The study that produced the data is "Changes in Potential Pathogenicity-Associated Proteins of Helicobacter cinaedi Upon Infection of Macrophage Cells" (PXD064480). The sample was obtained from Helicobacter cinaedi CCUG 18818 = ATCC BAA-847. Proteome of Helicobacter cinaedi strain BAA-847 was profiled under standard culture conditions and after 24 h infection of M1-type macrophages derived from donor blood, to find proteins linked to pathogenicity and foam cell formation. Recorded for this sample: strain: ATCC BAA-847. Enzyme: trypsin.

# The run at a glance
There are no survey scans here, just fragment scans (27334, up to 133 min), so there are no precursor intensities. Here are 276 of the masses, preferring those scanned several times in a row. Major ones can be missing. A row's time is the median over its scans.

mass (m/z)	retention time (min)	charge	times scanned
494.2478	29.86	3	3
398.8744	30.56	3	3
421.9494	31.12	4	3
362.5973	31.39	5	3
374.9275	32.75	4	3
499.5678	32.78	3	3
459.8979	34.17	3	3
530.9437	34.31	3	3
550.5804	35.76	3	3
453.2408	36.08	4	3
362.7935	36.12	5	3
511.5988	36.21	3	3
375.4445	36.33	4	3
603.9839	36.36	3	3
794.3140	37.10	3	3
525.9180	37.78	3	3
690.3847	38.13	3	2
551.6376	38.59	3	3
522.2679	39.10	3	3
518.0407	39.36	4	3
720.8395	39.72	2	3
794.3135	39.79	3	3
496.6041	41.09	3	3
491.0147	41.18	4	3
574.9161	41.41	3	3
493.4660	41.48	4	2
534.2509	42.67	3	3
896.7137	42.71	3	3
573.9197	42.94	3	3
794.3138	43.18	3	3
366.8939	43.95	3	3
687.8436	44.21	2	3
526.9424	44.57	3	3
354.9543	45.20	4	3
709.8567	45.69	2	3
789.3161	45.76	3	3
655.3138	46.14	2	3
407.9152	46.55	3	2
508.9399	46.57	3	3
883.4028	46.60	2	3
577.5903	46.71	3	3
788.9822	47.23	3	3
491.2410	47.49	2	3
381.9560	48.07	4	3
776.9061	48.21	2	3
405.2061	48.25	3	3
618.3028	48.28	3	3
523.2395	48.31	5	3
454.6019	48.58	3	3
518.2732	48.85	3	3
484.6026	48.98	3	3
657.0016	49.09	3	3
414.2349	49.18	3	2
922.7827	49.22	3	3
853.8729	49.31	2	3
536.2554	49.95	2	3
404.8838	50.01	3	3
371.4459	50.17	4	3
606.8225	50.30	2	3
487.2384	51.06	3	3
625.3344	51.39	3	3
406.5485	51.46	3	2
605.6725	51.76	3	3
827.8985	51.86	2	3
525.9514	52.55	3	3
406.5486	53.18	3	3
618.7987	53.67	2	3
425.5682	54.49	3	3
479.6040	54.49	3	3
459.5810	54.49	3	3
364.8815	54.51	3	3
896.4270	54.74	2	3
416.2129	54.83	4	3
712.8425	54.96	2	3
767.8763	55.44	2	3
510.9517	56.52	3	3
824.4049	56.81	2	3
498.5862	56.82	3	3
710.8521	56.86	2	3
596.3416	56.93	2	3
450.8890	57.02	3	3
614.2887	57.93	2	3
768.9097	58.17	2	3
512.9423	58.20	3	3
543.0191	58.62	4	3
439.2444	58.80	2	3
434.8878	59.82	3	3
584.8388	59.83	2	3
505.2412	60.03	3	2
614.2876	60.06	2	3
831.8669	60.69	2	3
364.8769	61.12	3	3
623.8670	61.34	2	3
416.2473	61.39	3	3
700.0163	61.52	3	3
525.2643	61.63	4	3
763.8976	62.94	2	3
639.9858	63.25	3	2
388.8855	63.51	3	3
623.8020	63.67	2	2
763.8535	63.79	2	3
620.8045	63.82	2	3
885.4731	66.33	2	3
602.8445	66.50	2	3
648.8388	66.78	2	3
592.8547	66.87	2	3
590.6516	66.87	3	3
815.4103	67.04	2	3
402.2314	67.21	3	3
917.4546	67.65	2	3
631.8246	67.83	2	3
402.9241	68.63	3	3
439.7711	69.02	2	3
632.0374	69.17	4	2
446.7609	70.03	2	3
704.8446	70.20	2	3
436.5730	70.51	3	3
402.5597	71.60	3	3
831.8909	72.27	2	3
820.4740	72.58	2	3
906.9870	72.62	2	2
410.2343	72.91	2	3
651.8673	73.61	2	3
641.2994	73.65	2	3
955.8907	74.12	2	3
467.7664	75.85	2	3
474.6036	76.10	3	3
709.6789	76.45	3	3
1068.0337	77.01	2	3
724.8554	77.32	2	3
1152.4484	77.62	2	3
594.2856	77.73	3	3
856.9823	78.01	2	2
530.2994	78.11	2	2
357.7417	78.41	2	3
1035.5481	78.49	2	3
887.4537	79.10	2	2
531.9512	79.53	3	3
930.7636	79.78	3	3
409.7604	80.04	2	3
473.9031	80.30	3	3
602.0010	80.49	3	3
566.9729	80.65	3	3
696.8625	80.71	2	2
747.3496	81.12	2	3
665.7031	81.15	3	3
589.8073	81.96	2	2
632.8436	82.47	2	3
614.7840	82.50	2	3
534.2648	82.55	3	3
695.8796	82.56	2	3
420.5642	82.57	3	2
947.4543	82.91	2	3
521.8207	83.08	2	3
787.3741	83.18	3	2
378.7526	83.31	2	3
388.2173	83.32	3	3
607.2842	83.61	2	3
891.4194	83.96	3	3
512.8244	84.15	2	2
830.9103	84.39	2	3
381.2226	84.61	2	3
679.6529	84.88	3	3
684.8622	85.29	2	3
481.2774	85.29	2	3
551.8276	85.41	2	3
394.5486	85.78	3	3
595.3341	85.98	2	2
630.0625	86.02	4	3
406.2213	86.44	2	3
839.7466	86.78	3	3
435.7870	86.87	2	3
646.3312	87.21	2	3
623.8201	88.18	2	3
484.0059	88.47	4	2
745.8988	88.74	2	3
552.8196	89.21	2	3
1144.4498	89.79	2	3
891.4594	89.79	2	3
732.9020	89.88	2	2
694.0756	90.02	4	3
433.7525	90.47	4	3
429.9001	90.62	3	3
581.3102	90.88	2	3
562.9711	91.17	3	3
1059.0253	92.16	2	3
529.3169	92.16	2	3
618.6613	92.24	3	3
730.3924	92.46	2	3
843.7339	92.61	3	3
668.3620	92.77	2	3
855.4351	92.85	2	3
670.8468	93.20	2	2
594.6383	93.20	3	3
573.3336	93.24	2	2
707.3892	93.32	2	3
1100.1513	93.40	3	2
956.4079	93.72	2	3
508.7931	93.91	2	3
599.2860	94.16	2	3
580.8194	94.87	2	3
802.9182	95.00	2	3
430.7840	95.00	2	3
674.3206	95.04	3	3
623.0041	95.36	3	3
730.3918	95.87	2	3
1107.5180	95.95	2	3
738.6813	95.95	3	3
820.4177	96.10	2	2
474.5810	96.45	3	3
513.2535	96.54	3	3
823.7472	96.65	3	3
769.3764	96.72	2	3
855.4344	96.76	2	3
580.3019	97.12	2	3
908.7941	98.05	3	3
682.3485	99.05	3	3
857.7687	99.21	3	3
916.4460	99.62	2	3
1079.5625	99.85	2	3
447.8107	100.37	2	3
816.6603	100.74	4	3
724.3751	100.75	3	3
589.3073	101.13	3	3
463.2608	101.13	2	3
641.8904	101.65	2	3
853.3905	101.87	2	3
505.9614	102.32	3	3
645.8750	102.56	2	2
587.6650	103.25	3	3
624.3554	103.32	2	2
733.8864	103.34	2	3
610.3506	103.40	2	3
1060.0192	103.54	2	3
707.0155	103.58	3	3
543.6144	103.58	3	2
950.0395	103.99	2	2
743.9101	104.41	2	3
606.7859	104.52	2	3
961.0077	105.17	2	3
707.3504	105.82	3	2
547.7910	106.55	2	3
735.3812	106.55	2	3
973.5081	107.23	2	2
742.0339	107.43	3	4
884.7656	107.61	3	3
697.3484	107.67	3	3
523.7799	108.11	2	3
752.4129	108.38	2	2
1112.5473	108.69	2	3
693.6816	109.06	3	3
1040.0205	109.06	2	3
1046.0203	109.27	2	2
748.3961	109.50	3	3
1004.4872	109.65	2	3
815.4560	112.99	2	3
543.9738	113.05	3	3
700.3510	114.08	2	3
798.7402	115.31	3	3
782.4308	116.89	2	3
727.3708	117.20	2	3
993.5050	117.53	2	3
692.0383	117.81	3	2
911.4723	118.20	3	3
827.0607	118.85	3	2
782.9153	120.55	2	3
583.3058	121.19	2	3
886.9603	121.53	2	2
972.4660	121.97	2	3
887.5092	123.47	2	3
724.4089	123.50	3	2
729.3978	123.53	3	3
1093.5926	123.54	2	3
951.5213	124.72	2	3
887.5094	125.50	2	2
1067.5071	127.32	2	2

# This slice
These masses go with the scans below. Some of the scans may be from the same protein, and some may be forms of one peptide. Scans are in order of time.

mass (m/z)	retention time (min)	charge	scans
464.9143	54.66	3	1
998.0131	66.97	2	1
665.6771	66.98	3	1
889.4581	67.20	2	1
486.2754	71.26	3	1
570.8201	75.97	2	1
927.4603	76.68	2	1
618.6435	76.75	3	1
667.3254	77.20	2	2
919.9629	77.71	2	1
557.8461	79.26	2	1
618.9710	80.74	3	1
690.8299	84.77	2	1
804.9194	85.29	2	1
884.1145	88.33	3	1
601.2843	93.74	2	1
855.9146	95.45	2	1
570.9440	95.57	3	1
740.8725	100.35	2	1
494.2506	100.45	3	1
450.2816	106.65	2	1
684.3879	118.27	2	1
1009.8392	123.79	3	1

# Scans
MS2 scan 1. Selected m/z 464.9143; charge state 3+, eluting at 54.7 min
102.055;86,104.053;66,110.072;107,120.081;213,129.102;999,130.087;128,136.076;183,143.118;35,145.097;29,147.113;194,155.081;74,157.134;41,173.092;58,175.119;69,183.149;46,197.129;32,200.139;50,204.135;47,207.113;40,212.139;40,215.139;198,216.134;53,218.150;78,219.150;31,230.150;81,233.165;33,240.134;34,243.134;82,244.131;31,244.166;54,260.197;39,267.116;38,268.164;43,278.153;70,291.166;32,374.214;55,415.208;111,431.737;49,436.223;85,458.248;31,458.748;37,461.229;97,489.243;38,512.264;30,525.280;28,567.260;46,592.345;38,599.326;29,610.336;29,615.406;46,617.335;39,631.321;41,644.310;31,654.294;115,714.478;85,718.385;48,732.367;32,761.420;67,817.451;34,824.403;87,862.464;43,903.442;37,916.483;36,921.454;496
Interpreted peaks: 147.113 [y1], 278.153 [y2], 436.223 [y4], 567.260 [y5], 654.294 [y6], 824.403 [y8], 921.454 [y9], 461.229 [y9(2+)], 525.280 [y10(2+)], 243.134 [b2], 129.102 [y1-H2O], 130.087 [y1-NH3], 903.442 [y9-H2O], 631.321 [y12-H2O(2+)], 215.139 [a2], 268.164 [int(PGI)], 102.055 [immonium E], 104.053 [immonium M]
Top hit: LETKPGISMSAMK, probability 99%
From: Acriflavine resistance protein (HCBAA847_0630, A0AAI8QGE3)

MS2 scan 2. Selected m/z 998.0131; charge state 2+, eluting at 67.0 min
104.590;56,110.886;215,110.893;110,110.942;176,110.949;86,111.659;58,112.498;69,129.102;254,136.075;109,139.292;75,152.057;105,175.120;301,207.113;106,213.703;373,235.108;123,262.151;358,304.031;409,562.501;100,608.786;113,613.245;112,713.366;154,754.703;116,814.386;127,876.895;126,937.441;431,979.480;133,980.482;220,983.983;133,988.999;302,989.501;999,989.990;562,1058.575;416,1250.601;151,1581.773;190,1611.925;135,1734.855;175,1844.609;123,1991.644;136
Interpreted peaks: 175.120 [y1], 262.151 [y2], 1058.575 [y10], 1581.773 [y15], 937.441 [b8], 1250.601 [b11], 988.999 [precursor-H2O(2+)], 989.501 [precursor-NH3(2+)], 136.075 [immonium Y]
Top hit: RKEGYSTDEALILAGESR, probability 90%
From: Acriflavine resistance protein (HCBAA847_0630, A0AAI8QGE3)

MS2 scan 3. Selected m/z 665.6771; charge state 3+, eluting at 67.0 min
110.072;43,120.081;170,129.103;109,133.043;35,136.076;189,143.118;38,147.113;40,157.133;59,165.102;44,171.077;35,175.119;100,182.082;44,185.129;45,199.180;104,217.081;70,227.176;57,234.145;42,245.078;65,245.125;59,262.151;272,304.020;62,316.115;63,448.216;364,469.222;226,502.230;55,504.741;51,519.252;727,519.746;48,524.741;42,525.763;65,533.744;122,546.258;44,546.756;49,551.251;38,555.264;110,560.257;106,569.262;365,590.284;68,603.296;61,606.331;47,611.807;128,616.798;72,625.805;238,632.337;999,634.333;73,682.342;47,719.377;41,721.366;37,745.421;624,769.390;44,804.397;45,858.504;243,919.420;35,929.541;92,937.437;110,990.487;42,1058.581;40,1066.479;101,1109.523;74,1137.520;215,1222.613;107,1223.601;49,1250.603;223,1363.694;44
The same neutral mass as scan 2, in a different charge state and at about the same time. Shared peaks include scan 2's b8, b11, y1, y2 and y10.
Interpreted peaks: 175.119 [y1], 262.151 [y2], 448.216 [y4], 519.252 [y5], 632.337 [y6], 745.421 [y7], 858.504 [y8], 929.541 [y9], 1058.581 [y10], 634.333 [b5], 721.366 [b6], 937.437 [b8], 469.222 [b8(2+)], 1066.479 [b9], 533.744 [b9(2+)], 1137.520 [b10], 569.262 [b10(2+)], 1250.603 [b11], 625.805 [b11(2+)], 1363.694 [b12], 682.342 [b12(2+)], 245.125 [y2-NH3], 502.230 [y5-NH3], 804.397 [b7-H2O], 919.420 [b8-H2O], 524.741 [b9-H2O(2+)], 560.257 [b10-H2O(2+)], 616.798 [b11-H2O(2+)], 1109.523 [a10], 1222.613 [a11], 157.133 [int(AL-CO)], 185.129 [int(AL)], 199.180 [int(LI-CO)], 217.081 [int(TD)], 227.176 [int(LI)], 245.078 [int(DE)], 316.115 [int(DEA)], 136.076 [immonium Y]
Top hit: RKEGYSTDEALILAGESR, probability 99%
From: Acriflavine resistance protein (HCBAA847_0630, A0AAI8QGE3)

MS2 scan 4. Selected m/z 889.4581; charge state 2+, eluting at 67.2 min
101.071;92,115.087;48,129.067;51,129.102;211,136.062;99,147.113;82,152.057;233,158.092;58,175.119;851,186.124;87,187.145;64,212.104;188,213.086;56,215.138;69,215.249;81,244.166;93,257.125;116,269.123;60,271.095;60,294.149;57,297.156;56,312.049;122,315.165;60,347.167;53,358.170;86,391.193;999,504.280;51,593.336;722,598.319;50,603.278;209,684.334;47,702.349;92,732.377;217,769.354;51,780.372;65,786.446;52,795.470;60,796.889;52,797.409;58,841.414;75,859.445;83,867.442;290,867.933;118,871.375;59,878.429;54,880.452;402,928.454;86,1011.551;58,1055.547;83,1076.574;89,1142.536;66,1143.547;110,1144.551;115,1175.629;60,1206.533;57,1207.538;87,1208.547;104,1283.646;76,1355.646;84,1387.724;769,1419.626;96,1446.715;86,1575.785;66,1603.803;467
Interpreted peaks: 175.119 [y1], 391.193 [y3], 603.278 [y5], 702.349 [y6], 593.336 [y10(2+)], 732.377 [y12(2+)], 796.889 [y13(2+)], 186.124 [b2], 315.165 [b3], 1076.574 [b9], 1175.629 [b10], 1387.724 [b12], 1603.803 [b14], 158.092 [y1-NH3], 684.334 [y6-H2O], 841.414 [y7-NH3], 1055.547 [y9-NH3], 1283.646 [y11-NH3], 1446.715 [y12-NH3], 1575.785 [y13-NH3], 297.156 [b3-H2O], 880.452 [precursor-H2O(2+)], 187.145 [int(IT-CO)], 213.086 [int(PD)], 215.138 [int(IT)]
Top hit: GKEYDITIRVPDTDR, probability 99%
From: Acriflavine resistance protein (HCBAA847_0630, A0AAI8QGE3)

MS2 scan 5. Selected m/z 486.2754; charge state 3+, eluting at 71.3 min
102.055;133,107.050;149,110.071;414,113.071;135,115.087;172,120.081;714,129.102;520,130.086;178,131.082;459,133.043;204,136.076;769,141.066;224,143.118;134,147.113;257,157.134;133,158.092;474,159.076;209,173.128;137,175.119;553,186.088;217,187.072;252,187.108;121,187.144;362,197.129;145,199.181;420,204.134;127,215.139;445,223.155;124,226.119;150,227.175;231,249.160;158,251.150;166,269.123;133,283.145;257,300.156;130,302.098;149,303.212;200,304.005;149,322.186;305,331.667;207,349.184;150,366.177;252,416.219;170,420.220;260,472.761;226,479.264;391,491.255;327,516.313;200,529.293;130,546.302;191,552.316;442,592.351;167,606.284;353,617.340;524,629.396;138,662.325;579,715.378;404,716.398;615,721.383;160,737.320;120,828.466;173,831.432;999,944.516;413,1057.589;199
Interpreted peaks: 175.119 [y1], 303.212 [y2], 546.302 [y4], 617.340 [y5], 716.398 [y6], 831.432 [y7], 416.219 [y7(2+)], 944.516 [y8], 472.761 [y8(2+)], 1057.589 [y9], 186.088 [b2], 269.123 [b3-H2O], 158.092 [a2], 102.055 [immonium E]
Top hit: NATLLIDVANEKR, probability 99%
From: Acriflavine resistance protein (HCBAA847_0630, A0AAI8QGE3)
Probable second peptide in the scan: HIDIIEMDAASSR (3+), giving 251.150 [b2], 349.184 [y3], 366.177 [b3], 420.220 [y4], 479.264 [b4], 491.255 [y5], 606.284 [y6], 721.383 [b6], 737.320 [y7]

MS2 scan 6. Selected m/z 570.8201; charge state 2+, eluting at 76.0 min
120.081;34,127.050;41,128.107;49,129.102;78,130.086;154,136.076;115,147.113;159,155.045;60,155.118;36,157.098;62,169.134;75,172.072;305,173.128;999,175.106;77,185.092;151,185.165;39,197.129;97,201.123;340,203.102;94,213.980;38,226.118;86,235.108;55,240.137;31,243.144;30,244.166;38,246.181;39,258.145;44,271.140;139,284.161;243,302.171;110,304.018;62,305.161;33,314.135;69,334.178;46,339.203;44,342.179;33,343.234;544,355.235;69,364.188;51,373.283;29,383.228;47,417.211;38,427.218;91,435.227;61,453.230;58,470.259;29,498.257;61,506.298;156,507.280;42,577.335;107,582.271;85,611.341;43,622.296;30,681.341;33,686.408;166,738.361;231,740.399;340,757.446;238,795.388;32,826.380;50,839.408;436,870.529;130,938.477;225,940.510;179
Interpreted peaks: 147.113 [y1], 246.181 [y2], 343.234 [y3], 506.298 [y4], 577.335 [y5], 740.399 [y6], 940.510 [y8], 201.123 [b2], 302.171 [b3], 129.102 [y1-H2O], 130.086 [y1-NH3], 284.161 [b3-H2O], 383.228 [b4-H2O], 173.128 [a2], 169.134 [int(PV-CO)], 197.129 [int(PV)], 235.108 [int(YA)], 334.178 [int(VYA)], 364.188 [int(TVY)], 435.227 [int(TVYA)], 136.076 [immonium Y]
Top hit: SLTVYAYPVK, probability 99%
From: Acriflavine resistance protein (HCBAA847_0630, A0AAI8QGE3)
Probable second peptide in the scan: GNVIAPSEIIK (2+), giving 172.072 [b2], 271.140 [b3], 373.283 [y3], 686.408 [y6], 757.446 [y7], 870.529 [y8]

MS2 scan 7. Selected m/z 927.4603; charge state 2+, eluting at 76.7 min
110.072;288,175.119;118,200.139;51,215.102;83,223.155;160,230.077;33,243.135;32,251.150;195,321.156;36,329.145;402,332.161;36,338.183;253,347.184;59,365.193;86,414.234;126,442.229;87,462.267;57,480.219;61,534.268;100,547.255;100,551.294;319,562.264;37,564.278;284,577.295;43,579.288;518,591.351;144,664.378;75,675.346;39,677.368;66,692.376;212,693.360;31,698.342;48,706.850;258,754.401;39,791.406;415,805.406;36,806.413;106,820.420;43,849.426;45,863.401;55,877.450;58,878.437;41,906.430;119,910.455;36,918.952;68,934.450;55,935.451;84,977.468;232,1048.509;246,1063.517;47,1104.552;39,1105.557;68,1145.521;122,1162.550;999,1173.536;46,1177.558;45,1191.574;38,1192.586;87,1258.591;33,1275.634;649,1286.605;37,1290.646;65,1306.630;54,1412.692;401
Interpreted peaks: 175.119 [y1], 338.183 [y2], 564.278 [y4], 677.368 [y5], 791.406 [y6], 906.430 [y7], 977.468 [y8], 1048.509 [y9], 1162.550 [y10], 1275.634 [y11], 1412.692 [y12], 706.850 [y12(2+)], 820.420 [y14(2+)], 215.102 [b2], 329.145 [b3], 442.229 [b4], 579.288 [b5], 692.376 [b6], 806.413 [b7], 877.450 [b8], 1063.517 [b10], 1177.558 [b11], 1290.646 [b12], 321.156 [y2-NH3], 547.255 [y4-NH3], 1145.521 [y10-NH3], 698.342 [y12-NH3(2+)], 562.264 [b5-NH3], 675.346 [b6-NH3], 414.234 [a4], 551.294 [a5], 664.378 [a6], 918.952 [precursor-NH3(2+)], 223.155 [int(IH-CO)], 230.077 [int(DN)], 251.150 [int(IH)], 365.193 [int(NIH)], 480.219 [int(DNIH)], 110.072 [immonium H]
Top hit: VDNIHINAADNLPEYR, probability 99%
From: Acriflavine resistance protein (HCBAA847_0630, A0AAI8QGE3)

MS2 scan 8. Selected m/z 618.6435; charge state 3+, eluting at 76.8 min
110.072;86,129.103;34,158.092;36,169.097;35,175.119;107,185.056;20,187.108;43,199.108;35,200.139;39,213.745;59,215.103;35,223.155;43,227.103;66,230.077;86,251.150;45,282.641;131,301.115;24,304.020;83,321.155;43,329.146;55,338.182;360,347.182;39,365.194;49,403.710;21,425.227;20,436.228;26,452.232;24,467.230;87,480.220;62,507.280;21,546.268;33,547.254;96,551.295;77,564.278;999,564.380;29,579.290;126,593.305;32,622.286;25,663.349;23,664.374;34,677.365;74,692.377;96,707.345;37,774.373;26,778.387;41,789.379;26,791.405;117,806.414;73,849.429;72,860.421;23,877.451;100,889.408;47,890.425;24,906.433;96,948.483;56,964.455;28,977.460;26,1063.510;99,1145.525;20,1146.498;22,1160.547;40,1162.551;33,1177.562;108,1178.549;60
Same neutral mass as scan 7, at another charge and at about the same time. The peaks in common include that scan's y1, y2, y4, y5, y6, y7, y8 and y10.
Interpreted peaks: 175.119 [y1], 338.182 [y2], 467.230 [y3], 564.278 [y4], 282.641 [y4(2+)], 677.365 [y5], 791.405 [y6], 906.433 [y7], 977.460 [y8], 1162.551 [y10], 215.103 [b2], 329.146 [b3], 579.290 [b5], 692.377 [b6], 806.414 [b7], 403.710 [b7(2+)], 877.451 [b8], 948.483 [b9], 1063.510 [b10], 1177.562 [b11], 158.092 [y1-NH3], 321.155 [y2-NH3], 546.268 [y4-H2O], 547.254 [y4-NH3], 774.373 [y6-NH3], 889.408 [y7-NH3], 1145.525 [y10-NH3], 789.379 [b7-NH3], 860.421 [b8-NH3], 1160.547 [b11-NH3], 187.108 [a2], 551.295 [a5], 664.374 [a6], 199.108 [int(PE-CO)], 223.155 [int(IH-CO)], 227.103 [int(PE)], 230.077 [int(DN)], 251.150 [int(IH)], 301.115 [int(ADN)], 365.194 [int(NIH)], 436.228 [int(HINA)], 480.220 [int(DNIH)], 110.072 [immonium H]
Top hit: VDNIHINAADNLPEYR, probability 99%
From: Acriflavine resistance protein (HCBAA847_0630, A0AAI8QGE3)

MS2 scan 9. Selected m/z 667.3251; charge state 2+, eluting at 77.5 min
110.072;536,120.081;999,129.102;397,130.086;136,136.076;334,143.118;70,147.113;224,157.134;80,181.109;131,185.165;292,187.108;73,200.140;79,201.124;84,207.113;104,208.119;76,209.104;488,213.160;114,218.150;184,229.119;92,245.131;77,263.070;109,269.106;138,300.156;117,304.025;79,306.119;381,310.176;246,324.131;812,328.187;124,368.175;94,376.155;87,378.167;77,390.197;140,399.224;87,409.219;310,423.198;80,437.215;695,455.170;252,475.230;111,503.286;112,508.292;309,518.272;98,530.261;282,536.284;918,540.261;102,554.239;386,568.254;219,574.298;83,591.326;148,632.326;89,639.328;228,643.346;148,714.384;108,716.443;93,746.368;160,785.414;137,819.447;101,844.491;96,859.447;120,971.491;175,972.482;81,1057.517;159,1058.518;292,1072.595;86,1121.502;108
Interpreted peaks: 147.113 [y1], 310.176 [y2], 530.261 [y4], 643.346 [y5], 714.384 [y6], 785.414 [y7], 971.491 [y9], 1058.518 [y10], 129.102 [y1-H2O], 130.086 [y1-NH3], 120.081 [immonium F], 136.076 [immonium Y]
Top hit: GAFSGEAAIGYYK, probability 99%
From: Acriflavine resistance protein (HCBAA847_0630, A0AAI8QGE3)

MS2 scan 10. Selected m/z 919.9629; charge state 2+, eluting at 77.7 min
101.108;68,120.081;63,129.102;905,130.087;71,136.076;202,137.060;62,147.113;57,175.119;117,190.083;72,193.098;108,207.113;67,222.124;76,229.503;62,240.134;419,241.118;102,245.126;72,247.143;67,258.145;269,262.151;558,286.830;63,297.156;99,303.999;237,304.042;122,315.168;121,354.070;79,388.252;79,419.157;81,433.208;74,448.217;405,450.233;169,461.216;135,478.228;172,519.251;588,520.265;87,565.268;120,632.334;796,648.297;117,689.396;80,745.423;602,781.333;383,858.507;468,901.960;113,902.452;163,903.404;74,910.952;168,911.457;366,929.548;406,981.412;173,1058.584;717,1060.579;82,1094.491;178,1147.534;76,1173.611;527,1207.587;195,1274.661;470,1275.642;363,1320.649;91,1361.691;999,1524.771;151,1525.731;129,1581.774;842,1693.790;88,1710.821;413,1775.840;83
Compared with scan 3, this peptide measures about 156.10 Da lighter. The peaks in common include scan 3's y2, y4, y5, y6, y7, y8, y9 and y10. Moved by the same mass: that scan's b5 to 478.228 (b4 here), b6 to 565.268 (b5 here), b8 to 781.333 (b7 here), b10 to 981.412 (b9 here), b11 to 1094.491 (b10 here).
Interpreted peaks: 175.119 [y1], 262.151 [y2], 448.217 [y4], 519.251 [y5], 632.334 [y6], 745.423 [y7], 858.507 [y8], 929.548 [y9], 1058.584 [y10], 1173.611 [y11], 1274.661 [y12], 1361.691 [y13], 1524.771 [y14], 1581.774 [y15], 1710.821 [y16], 258.145 [b2], 315.168 [b3], 478.228 [b4], 565.268 [b5], 781.333 [b7], 981.412 [b9], 1094.491 [b10], 1207.587 [b11], 1320.649 [b12], 245.126 [y2-NH3], 1693.790 [y16-NH3], 240.134 [b2-H2O], 241.118 [b2-NH3], 297.156 [b3-H2O], 648.297 [b6-H2O], 101.108 [a1], 450.233 [a4], 910.952 [precursor-H2O(2+)], 911.457 [precursor-NH3(2+)], 136.076 [immonium Y]
Top hit: KEGYSTDEALILAGESR, probability 99%
From: Acriflavine resistance protein (HCBAA847_0630, A0AAI8QGE3)

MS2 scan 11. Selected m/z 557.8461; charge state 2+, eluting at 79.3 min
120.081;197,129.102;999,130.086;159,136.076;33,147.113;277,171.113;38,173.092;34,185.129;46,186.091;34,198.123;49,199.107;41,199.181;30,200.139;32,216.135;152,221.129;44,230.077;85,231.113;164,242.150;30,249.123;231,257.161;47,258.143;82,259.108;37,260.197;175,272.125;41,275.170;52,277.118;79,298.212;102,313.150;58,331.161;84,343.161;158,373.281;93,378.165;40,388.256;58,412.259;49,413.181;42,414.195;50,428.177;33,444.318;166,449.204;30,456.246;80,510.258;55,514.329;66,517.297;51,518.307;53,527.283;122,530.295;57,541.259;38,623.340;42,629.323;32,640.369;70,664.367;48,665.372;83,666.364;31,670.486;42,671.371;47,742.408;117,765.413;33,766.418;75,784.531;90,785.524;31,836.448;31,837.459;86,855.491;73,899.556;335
Interpreted peaks: 147.113 [y1], 260.197 [y2], 373.281 [y3], 444.318 [y4], 670.486 [y6], 784.531 [y7], 899.556 [y8], 514.329 [y9(2+)], 216.135 [b2], 331.161 [b3], 671.371 [b6], 742.408 [b7], 855.491 [b8], 129.102 [y1-H2O], 130.086 [y1-NH3], 198.123 [b2-H2O], 199.107 [b2-NH3], 313.150 [b3-H2O], 428.177 [b4-NH3], 541.259 [b5-NH3], 298.212 [int(LIA)], 343.161 [int(DNL)], 412.259 [int(NLIA)], 456.246 [int(DNLI)]
Top hit: SKDNLIALLK, probability 99%
From: Acriflavine resistance protein (HCBAA847_0630, A0AAI8QGE3)

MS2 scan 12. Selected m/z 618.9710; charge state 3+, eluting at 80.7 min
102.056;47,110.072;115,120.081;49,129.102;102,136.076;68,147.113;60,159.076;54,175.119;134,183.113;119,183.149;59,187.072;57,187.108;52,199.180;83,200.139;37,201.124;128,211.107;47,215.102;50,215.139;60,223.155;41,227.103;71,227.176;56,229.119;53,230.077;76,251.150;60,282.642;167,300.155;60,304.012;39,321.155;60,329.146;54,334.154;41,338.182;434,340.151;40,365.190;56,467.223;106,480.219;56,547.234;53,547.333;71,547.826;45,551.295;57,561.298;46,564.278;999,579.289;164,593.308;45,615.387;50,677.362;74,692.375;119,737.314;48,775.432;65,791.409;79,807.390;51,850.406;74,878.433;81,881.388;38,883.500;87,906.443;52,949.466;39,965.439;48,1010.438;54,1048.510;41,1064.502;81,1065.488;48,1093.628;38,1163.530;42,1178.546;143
Against scan 8, the neutral mass is about 0.98 Da heavier. Recurring here: that scan's y1, y2, y3, y4, y4(2+), y5, y6 and y7. Moved by the same mass: that scan's b7 to 807.390, b8 to 878.433, b9 to 949.466, b10 to 1064.502, b11 to 1178.546.
Interpreted peaks: 175.119 [y1], 338.182 [y2], 467.223 [y3], 564.278 [y4], 282.642 [y4(2+)], 677.362 [y5], 791.409 [y6], 906.443 [y7], 1048.510 [y9], 1163.530 [y10], 215.102 [b2], 329.146 [b3], 579.289 [b5], 692.375 [b6], 807.390 [b7], 878.433 [b8], 949.466 [b9], 1064.502 [b10], 1178.546 [b11], 321.155 [y2-NH3], 187.108 [a2], 551.295 [a5], 159.076 [int(N[Deamidated]A-CO)], 187.072 [int(N[Deamidated]A)], 201.124 [int(IN[Deamidated]-CO)], 223.155 [int(IH-CO)], 227.103 [int(PE)], 229.119 [int(IN[Deamidated])], 230.077 [int(DN)], 251.150 [int(IH)], 300.155 [int(IN[Deamidated]A)], 365.190 [int(NIH)], 480.219 [int(DNIH)], 102.056 [immonium E], 110.072 [immonium H], 136.076 [immonium Y]
Top hit: VDNIHIN[Deamidated]AADNLPEYR, probability 99%
From: Acriflavine resistance protein (HCBAA847_0630, A0AAI8QGE3)

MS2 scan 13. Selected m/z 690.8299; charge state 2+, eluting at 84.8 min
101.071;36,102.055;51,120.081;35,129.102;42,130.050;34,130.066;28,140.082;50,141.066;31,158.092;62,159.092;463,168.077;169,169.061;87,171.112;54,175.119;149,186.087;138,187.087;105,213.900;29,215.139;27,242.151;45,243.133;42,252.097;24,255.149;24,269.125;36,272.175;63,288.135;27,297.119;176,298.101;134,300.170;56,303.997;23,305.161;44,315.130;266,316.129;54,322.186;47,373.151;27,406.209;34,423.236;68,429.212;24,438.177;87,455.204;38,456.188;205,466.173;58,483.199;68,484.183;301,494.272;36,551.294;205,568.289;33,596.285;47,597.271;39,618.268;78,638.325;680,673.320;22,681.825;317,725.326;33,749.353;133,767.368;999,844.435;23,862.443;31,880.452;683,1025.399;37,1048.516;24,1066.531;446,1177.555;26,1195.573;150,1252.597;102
Interpreted peaks: 175.119 [y1], 322.186 [y2], 423.236 [y3], 494.272 [y4], 551.294 [y5], 638.325 [y6], 767.368 [y7], 880.452 [y8], 1066.531 [y9], 1195.573 [y10], 1252.597 [y11], 186.087 [b2], 315.130 [b3], 305.161 [y2-NH3], 406.209 [y3-NH3], 749.353 [y7-H2O], 862.443 [y8-H2O], 1048.516 [y9-H2O], 1177.555 [y10-H2O], 168.077 [b2-H2O], 169.061 [b2-NH3], 297.119 [b3-H2O], 298.101 [b3-NH3], 483.199 [b4-H2O], 484.183 [b4-NH3], 596.285 [b5-H2O], 597.271 [b5-NH3], 725.326 [b6-H2O], 101.071 [a1], 158.092 [a2], 681.825 [precursor-H2O(2+)], 215.139 [int(LE-CO)], 243.133 [int(LE)], 272.175 [int(WL-CO)], 288.135 [int(EW-CO)], 300.170 [int(WL)], 316.129 [int(EW)], 373.151 [int(GEW)], 429.212 [int(EWL)], 102.055 [immonium E], 120.081 [immonium F], 159.092 [immonium W]
Top hit: QGEWLESGATFR, probability 99%
From: Acriflavine resistance protein (HCBAA847_0630, A0AAI8QGE3)

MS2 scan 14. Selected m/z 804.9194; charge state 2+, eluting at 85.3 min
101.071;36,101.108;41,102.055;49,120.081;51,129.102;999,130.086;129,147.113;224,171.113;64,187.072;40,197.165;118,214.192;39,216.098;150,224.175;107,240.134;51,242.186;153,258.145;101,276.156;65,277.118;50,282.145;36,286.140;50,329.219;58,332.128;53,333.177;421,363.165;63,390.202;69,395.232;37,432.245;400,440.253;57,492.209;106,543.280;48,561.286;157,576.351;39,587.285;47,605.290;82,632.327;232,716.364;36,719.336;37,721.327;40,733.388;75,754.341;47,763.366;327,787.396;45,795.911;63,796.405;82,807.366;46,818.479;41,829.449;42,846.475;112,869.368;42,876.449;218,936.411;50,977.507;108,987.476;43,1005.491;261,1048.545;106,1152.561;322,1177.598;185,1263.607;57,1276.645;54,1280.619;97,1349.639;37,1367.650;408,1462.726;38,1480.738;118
Interpreted peaks: 147.113 [y1], 276.156 [y2], 333.177 [y3], 432.245 [y4], 561.286 [y5], 632.327 [y6], 763.366 [y7], 876.449 [y8], 1005.491 [y9], 1152.561 [y10], 1280.619 [y11], 1367.650 [y12], 1480.738 [y13], 242.186 [b2], 329.219 [b3], 733.388 [b6], 846.475 [b7], 977.507 [b8], 1048.545 [b9], 1177.598 [b10], 1462.726 [b13], 129.102 [y1-H2O], 130.086 [y1-NH3], 258.145 [y2-H2O], 543.280 [y5-H2O], 987.476 [y9-H2O], 1349.639 [y12-H2O], 224.175 [b2-H2O], 440.253 [b4-NH3], 716.364 [b6-NH3], 829.449 [b7-NH3], 101.108 [a1], 214.192 [a2], 818.479 [a7], 795.911 [precursor-H2O(2+)], 796.405 [precursor-NH3(2+)], 187.072 [int(GE)], 216.098 [int(SQ)], 277.118 [int(FE)], 286.140 [int(EVG)], 332.128 [int(MAE)], 363.165 [int(SQF)], 390.202 [int(FEI)], 492.209 [int(SQFE)], 101.071 [immonium Q], 102.055 [immonium E], 120.081 [immonium F]
Top hit: KLSQFEIMAEVGEK, probability 99%
From: Acriflavine resistance protein (HCBAA847_0630, A0AAI8QGE3)

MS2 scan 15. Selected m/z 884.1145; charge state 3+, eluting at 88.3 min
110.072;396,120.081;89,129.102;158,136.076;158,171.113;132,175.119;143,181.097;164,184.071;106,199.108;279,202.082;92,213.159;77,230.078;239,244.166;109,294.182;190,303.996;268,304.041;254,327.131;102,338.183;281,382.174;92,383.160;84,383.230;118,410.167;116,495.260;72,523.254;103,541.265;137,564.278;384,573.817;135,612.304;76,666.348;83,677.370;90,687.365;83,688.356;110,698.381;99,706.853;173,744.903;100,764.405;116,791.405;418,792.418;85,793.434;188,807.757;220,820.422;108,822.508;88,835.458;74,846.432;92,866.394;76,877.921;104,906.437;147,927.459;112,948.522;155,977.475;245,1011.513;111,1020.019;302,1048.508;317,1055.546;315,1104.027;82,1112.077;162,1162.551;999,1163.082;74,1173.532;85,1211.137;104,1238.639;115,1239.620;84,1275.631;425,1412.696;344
Relative to scan 8, this peptide measures about 796.41 Da heavier. Recurring here: scan 8's y1, y2, y4, y5, y6, y7, y8 and y10. Moved by the same mass: that scan's b2 to 1011.513 (b10 here).
Interpreted peaks: 175.119 [y1], 338.183 [y2], 564.278 [y4], 677.370 [y5], 791.405 [y6], 906.437 [y7], 977.475 [y8], 1048.508 [y9], 1162.551 [y10], 1275.631 [y11], 1412.696 [y12], 706.853 [y12(2+)], 820.422 [y14(2+)], 877.921 [y15(2+)], 927.459 [y16(2+)], 1020.019 [y18(2+)], 1055.546 [y19(2+)], 1112.077 [y20(2+)], 1211.137 [y22(2+)], 807.757 [y22(3+)], 230.078 [b2], 327.131 [b3], 541.265 [b5], 612.304 [b6], 1011.513 [b10], 1238.639 [b12], 688.356 [b13(2+)], 744.903 [b14(2+)], 410.167 [b4-H2O], 523.254 [b5-H2O], 202.082 [a2], 171.113 [int(PT-CO)], 181.097 [int(PT-H2O)], 199.108 [int(PT)], 383.230 [int(PTLA)], 110.072 [immonium H], 136.076 [immonium Y]
Top hit: NDPTLAGKVDNIHINAADNLPEYR, probability 99%
From: Acriflavine resistance protein (HCBAA847_0630, A0AAI8QGE3)

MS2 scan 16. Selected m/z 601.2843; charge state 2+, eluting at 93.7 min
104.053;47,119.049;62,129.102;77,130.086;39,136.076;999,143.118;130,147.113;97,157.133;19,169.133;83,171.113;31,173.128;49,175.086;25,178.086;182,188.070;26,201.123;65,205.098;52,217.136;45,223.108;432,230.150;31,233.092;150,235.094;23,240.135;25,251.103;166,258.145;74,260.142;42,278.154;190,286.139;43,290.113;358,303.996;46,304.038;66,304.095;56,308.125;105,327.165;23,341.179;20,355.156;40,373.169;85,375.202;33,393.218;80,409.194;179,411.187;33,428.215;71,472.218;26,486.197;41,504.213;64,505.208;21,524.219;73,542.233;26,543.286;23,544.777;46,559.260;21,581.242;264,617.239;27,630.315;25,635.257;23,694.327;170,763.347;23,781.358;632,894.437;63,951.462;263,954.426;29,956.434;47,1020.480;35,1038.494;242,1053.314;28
Interpreted peaks: 147.113 [y1], 278.154 [y2], 409.194 [y3], 524.219 [y4], 581.242 [y5], 694.327 [y6], 781.358 [y7], 894.437 [y8], 951.462 [y9], 1038.494 [y10], 251.103 [b2], 308.125 [b3], 129.102 [y1-H2O], 130.086 [y1-NH3], 260.142 [y2-H2O], 763.347 [y7-H2O], 1020.480 [y10-H2O], 233.092 [b2-H2O], 290.113 [b3-H2O], 223.108 [a2], 143.118 [int(GI-CO)], 171.113 [int(GI)], 173.128 [int(IS-CO)], 201.123 [int(IS)], 240.135 [int(SGI-H2O)], 258.145 [int(SGI)], 286.139 [int(LGD)], 304.095 [int(GDM)], 373.169 [int(SLGD)], 104.053 [immonium M], 136.076 [immonium Y]
Top hit: YSGISLGDMMK, probability 99%
From: Acriflavine resistance protein (HCBAA847_0630, A0AAI8QGE3)

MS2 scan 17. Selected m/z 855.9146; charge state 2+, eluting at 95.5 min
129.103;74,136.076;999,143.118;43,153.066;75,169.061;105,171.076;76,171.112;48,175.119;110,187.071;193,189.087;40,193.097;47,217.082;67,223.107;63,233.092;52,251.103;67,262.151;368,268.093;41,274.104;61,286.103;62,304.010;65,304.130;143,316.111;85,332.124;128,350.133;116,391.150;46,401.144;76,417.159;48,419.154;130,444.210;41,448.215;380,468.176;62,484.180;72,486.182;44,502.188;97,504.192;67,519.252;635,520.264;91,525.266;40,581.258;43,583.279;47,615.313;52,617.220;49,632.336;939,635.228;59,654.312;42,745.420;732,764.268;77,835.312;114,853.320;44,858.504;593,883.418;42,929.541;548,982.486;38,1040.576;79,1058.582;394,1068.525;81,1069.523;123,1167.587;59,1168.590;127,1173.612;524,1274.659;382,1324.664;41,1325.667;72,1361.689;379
Relative to scan 10, the neutral mass is about 128.10 Da lighter. Shared peaks include that scan's y6, y7, y8, y9, y10, y11, y12 and y13. Moved by the same mass: scan 10's b3 to 187.071 (b2 here), b4 to 350.133 (b3 here), b9 to 853.320 (b8 here).
Interpreted peaks: 175.119 [y1], 262.151 [y2], 448.215 [y4], 519.252 [y5], 632.336 [y6], 745.420 [y7], 858.504 [y8], 929.541 [y9], 1058.582 [y10], 1173.612 [y11], 1274.659 [y12], 1361.689 [y13], 187.071 [b2], 350.133 [b3], 853.320 [b8], 615.313 [y6-NH3], 1040.576 [y10-H2O], 169.061 [b2-H2O], 332.124 [b3-H2O], 419.154 [b4-H2O], 635.228 [b6-H2O], 764.268 [b7-H2O], 835.312 [b8-H2O], 171.076 [int(ST-H2O)], 189.087 [int(ST)], 217.082 [int(TD)], 223.107 [int(YS-CO)], 233.092 [int(YS-H2O)], 251.103 [int(YS)], 274.104 [int(GES)], 316.111 [int(DEA)], 417.159 [int(TDEA)], 136.076 [immonium Y]
Top hit: EGYSTDEALILAGESR, probability 99%
From: Acriflavine resistance protein (HCBAA847_0630, A0AAI8QGE3)
Probable second peptide in the scan: VASEGVVSVEVASDFSK (2+), giving 171.112 [b2], 444.210 [b5], 654.312 [y6], 1068.525 [y10], 1167.587 [y11]

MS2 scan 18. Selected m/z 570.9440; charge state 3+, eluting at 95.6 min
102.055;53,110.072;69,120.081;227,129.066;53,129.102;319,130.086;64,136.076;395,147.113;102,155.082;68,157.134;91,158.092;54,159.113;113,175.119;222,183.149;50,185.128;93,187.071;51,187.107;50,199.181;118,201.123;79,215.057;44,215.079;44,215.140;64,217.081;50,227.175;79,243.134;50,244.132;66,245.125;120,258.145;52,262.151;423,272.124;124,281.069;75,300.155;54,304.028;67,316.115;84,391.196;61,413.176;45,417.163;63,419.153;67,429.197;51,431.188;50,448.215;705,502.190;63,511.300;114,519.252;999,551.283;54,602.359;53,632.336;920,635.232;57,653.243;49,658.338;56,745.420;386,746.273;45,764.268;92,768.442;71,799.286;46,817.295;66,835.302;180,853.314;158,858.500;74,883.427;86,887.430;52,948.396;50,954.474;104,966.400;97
The same neutral mass as scan 17, in a different charge state and at about the same time. Recurring here: that scan's b8, y1, y2, y4, y5, y6, y7 and y8.
Interpreted peaks: 175.119 [y1], 262.151 [y2], 391.196 [y3], 448.215 [y4], 519.252 [y5], 632.336 [y6], 745.420 [y7], 858.500 [y8], 187.071 [b2], 653.243 [b6], 853.314 [b8], 966.400 [b9], 158.092 [y1-NH3], 245.125 [y2-NH3], 431.188 [y4-NH3], 419.153 [b4-H2O], 635.232 [b6-H2O], 764.268 [b7-H2O], 835.302 [b8-H2O], 948.396 [b9-H2O], 102.055 [a1], 129.066 [int(AG)], 157.134 [int(AL-CO)], 185.128 [int(AL)], 199.181 [int(LI-CO)], 217.081 [int(TD)], 227.175 [int(LI)], 316.115 [int(DEA)], 417.163 [int(TDEA)], 429.197 [int(DEAL)], 136.076 [immonium Y]
Top hit: EGYSTDEALILAGESR, probability 99%
From: Acriflavine resistance protein (HCBAA847_0630, A0AAI8QGE3)

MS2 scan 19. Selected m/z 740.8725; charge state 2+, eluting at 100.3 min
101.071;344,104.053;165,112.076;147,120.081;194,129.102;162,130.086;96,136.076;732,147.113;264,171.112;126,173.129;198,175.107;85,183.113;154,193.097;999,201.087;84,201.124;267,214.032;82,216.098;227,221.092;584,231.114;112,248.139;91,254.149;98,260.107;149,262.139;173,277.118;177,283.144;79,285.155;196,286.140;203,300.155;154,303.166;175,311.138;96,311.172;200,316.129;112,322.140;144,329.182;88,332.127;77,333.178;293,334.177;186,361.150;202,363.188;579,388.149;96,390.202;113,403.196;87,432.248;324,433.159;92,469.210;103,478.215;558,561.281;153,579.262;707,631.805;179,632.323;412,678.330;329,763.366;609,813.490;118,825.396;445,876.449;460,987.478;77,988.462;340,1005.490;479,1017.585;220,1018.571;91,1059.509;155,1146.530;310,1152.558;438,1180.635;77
Against scan 14, this peptide measures about 128.09 Da lighter. Recurring here: scan 14's y3, y4, y5, y6, y7, y8, y9 and y10. Shifted by that mass: that scan's b3 to 201.124 (b2 here).
Interpreted peaks: 147.113 [y1], 333.178 [y3], 432.248 [y4], 561.281 [y5], 632.323 [y6], 763.366 [y7], 876.449 [y8], 1005.490 [y9], 1152.558 [y10], 201.124 [b2], 329.182 [b3], 129.102 [y1-H2O], 130.086 [y1-NH3], 987.478 [y9-H2O], 988.462 [y9-NH3], 631.805 [y11-H2O(2+)], 183.113 [b2-H2O], 311.172 [b3-H2O], 173.129 [a2], 286.140 [int(EVG)], 300.155 [int(AEV)], 332.127 [int(MAE)], 390.202 [int(FEI)], 101.071 [immonium Q], 104.053 [immonium M], 120.081 [immonium F]
Top hit: LSQFEIMAEVGEK, probability 99%
From: Acriflavine resistance protein (HCBAA847_0630, A0AAI8QGE3)

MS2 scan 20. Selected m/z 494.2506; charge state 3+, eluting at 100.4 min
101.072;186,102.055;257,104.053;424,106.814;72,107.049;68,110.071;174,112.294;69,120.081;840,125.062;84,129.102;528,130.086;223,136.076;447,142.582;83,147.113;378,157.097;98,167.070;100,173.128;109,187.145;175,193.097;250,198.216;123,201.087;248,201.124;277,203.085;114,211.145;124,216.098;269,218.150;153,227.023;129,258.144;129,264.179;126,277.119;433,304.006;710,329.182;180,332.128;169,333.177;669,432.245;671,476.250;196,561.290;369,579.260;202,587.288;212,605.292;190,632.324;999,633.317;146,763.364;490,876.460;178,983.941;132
The same neutral mass as scan 19, at another charge and at about the same time. The peaks in common include scan 19's b2, b3, y1, y3, y4, y5, y6 and y7.
Interpreted peaks: 147.113 [y1], 333.177 [y3], 432.245 [y4], 561.290 [y5], 632.324 [y6], 763.364 [y7], 201.124 [b2], 329.182 [b3], 476.250 [b4], 605.292 [b5], 129.102 [y1-H2O], 130.086 [y1-NH3], 258.144 [y2-H2O], 173.128 [a2], 157.097 [int(VG)], 201.087 [int(AE)], 203.085 [int(MA)], 216.098 [int(SQ)], 277.119 [int(FE)], 332.128 [int(MAE)], 101.072 [immonium Q], 102.055 [immonium E], 104.053 [immonium M], 120.081 [immonium F]
Top hit: LSQFEIMAEVGEK, probability 99%
From: Acriflavine resistance protein (HCBAA847_0630, A0AAI8QGE3)

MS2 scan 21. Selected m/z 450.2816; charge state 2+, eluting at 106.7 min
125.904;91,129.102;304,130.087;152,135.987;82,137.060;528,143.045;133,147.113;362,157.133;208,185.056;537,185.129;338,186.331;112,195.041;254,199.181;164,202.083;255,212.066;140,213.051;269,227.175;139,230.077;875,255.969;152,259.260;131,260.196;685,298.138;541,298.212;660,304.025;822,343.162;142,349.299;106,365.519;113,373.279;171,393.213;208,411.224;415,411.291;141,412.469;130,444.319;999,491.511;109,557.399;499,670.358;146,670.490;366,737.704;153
Relative to scan 11, this peptide measures about 215.13 Da lighter. The peaks in common include scan 11's y1, y2, y3, y4 and y6.
Interpreted peaks: 147.113 [y1], 260.196 [y2], 373.279 [y3], 444.319 [y4], 557.399 [y5], 670.490 [y6], 230.077 [b2], 343.162 [b3], 129.102 [y1-H2O], 130.087 [y1-NH3], 212.066 [b2-H2O], 213.051 [b2-NH3], 202.083 [a2], 157.133 [int(IA-CO)], 185.129 [int(IA)], 199.181 [int(LI-CO)], 227.175 [int(LI)], 298.212 [int(LIA)]
Top hit: DNLIALLK, probability 99%
From: Acriflavine resistance protein (HCBAA847_0630, A0AAI8QGE3)

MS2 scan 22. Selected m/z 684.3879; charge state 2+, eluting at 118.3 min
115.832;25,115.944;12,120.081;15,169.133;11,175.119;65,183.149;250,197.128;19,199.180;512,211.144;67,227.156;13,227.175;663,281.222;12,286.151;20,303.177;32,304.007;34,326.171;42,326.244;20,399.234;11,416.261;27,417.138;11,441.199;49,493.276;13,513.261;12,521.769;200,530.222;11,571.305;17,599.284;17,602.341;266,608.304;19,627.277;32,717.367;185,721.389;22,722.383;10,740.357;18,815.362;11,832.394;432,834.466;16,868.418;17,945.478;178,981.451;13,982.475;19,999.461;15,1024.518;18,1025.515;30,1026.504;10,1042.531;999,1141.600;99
Interpreted peaks: 175.119 [y1], 303.177 [y2], 416.261 [y3], 602.341 [y4], 717.367 [y5], 832.394 [y6], 945.478 [y7], 1042.531 [y8], 521.769 [y8(2+)], 1141.600 [y9], 571.305 [y9(2+)], 227.175 [b2], 326.244 [b3], 286.151 [y2-NH3], 399.234 [y3-NH3], 815.362 [y6-NH3], 1024.518 [y8-H2O], 513.261 [y8-NH3(2+)], 199.180 [a2], 169.133 [int(VP-CO)], 183.149 [int(PI-CO)], 197.128 [int(VP)], 211.144 [int(PI)], 326.171 [int(PID)], 417.138 [int(DDW)], 441.199 [int(PIDD)], 530.222 [int(IDDW)], 627.277 [int(PIDDW)], 740.357 [int(PIDDWL)]
Top hit: LLVPIDDWLQR, probability 99%
From: Acriflavine resistance protein (HCBAA847_0630, A0AAI8QGE3)

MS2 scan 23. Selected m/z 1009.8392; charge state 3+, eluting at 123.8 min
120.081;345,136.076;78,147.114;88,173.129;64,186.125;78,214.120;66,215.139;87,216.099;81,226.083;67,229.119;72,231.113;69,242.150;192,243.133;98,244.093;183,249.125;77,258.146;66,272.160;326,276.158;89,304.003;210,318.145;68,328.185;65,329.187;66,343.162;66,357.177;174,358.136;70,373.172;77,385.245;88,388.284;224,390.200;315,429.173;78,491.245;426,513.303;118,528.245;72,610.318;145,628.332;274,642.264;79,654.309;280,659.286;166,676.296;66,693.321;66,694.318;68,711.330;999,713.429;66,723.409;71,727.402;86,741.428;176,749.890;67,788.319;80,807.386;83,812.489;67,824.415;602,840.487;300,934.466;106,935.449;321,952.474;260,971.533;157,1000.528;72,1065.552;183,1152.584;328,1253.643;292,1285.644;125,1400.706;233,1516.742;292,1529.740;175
Interpreted peaks: 147.114 [y1], 276.158 [y2], 390.200 [y3], 491.245 [y4], 654.309 [y5], 711.330 [y6], 824.415 [y7], 952.474 [y8], 1065.552 [y9], 1152.584 [y10], 1253.643 [y11], 1400.706 [y12], 1529.740 [y13], 272.160 [b3], 385.245 [b4], 513.303 [b5], 628.332 [b6], 741.428 [b7], 840.487 [b8], 971.533 [b9], 1285.644 [b12], 258.146 [y2-H2O], 373.172 [y3-NH3], 693.321 [y6-H2O], 694.318 [y6-NH3], 807.386 [y7-NH3], 934.466 [y8-H2O], 935.449 [y8-NH3], 610.318 [b6-H2O], 723.409 [b7-H2O], 812.489 [a8], 186.125 [int(NV-CO)], 214.120 [int(NV)], 216.099 [int(TN)], 229.119 [int(DI)], 231.113 [int(FT-H2O)], 242.150 [int(LQ)], 244.093 [int(QD)], 249.125 [int(FT)], 328.185 [int(DIV)], 343.162 [int(ENV)], 357.177 [int(LQD)], 358.136 [int(NEN)], 429.173 [int(ANEN)], 120.081 [immonium F], 136.076 [immonium Y]
Top hit: TGILQDIVMANENVEFTSLQIGYTNEK, probability 99%
From: Acriflavine resistance protein (HCBAA847_0630, A0AAI8QGE3)

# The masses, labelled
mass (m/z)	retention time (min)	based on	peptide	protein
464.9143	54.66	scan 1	LETKPGISMSAMK	Acriflavine resistance protein (A0AAI8QGE3)
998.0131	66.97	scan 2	RKEGYSTDEALILAGESR	Acriflavine resistance protein (A0AAI8QGE3)
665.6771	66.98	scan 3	RKEGYSTDEALILAGESR	Acriflavine resistance protein (A0AAI8QGE3)
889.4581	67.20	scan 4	GKEYDITIRVPDTDR	Acriflavine resistance protein (A0AAI8QGE3)
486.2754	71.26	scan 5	NATLLIDVANEKR	Acriflavine resistance protein (A0AAI8QGE3)
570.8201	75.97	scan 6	SLTVYAYPVK	Acriflavine resistance protein (A0AAI8QGE3)
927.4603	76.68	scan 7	VDNIHINAADNLPEYR	Acriflavine resistance protein (A0AAI8QGE3)
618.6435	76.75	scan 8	VDNIHINAADNLPEYR	Acriflavine resistance protein (A0AAI8QGE3)
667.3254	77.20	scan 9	GAFSGEAAIGYYK	Acriflavine resistance protein (A0AAI8QGE3)
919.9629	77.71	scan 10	KEGYSTDEALILAGESR	Acriflavine resistance protein (A0AAI8QGE3)
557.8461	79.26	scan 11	SKDNLIALLK	Acriflavine resistance protein (A0AAI8QGE3)
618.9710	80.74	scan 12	VDNIHIN[Deamidated]AADNLPEYR	Acriflavine resistance protein (A0AAI8QGE3)
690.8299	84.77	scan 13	QGEWLESGATFR	Acriflavine resistance protein (A0AAI8QGE3)
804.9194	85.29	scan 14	KLSQFEIMAEVGEK	Acriflavine resistance protein (A0AAI8QGE3)
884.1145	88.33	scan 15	NDPTLAGKVDNIHINAADNLPEYR	Acriflavine resistance protein (A0AAI8QGE3)
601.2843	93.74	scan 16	YSGISLGDMMK	Acriflavine resistance protein (A0AAI8QGE3)
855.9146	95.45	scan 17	EGYSTDEALILAGESR	Acriflavine resistance protein (A0AAI8QGE3)
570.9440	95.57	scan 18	EGYSTDEALILAGESR	Acriflavine resistance protein (A0AAI8QGE3)
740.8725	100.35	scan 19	LSQFEIMAEVGEK	Acriflavine resistance protein (A0AAI8QGE3)
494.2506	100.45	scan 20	LSQFEIMAEVGEK	Acriflavine resistance protein (A0AAI8QGE3)
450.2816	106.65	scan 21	DNLIALLK	Acriflavine resistance protein (A0AAI8QGE3)
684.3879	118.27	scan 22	LLVPIDDWLQR	Acriflavine resistance protein (A0AAI8QGE3)
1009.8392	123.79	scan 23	TGILQDIVMANENVEFTSLQIGYTNEK	Acriflavine resistance protein (A0AAI8QGE3)

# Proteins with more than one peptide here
- Scans 1, 2, 3, 4, 5, 6, 7, 8, 9, 10, 11, 12, 13, 14, 15, 16, 17, 18, 19, 20, 21, 22 and 23: 18 peptides of Acriflavine resistance protein (HCBAA847_0630, A0AAI8QGE3). These scans cover residues 551-563, 566-592, 610-623, 666-699, 723-735, 738-752, 796-816, 822-833, 916-945 and 1002-1012 of its 1022 residues.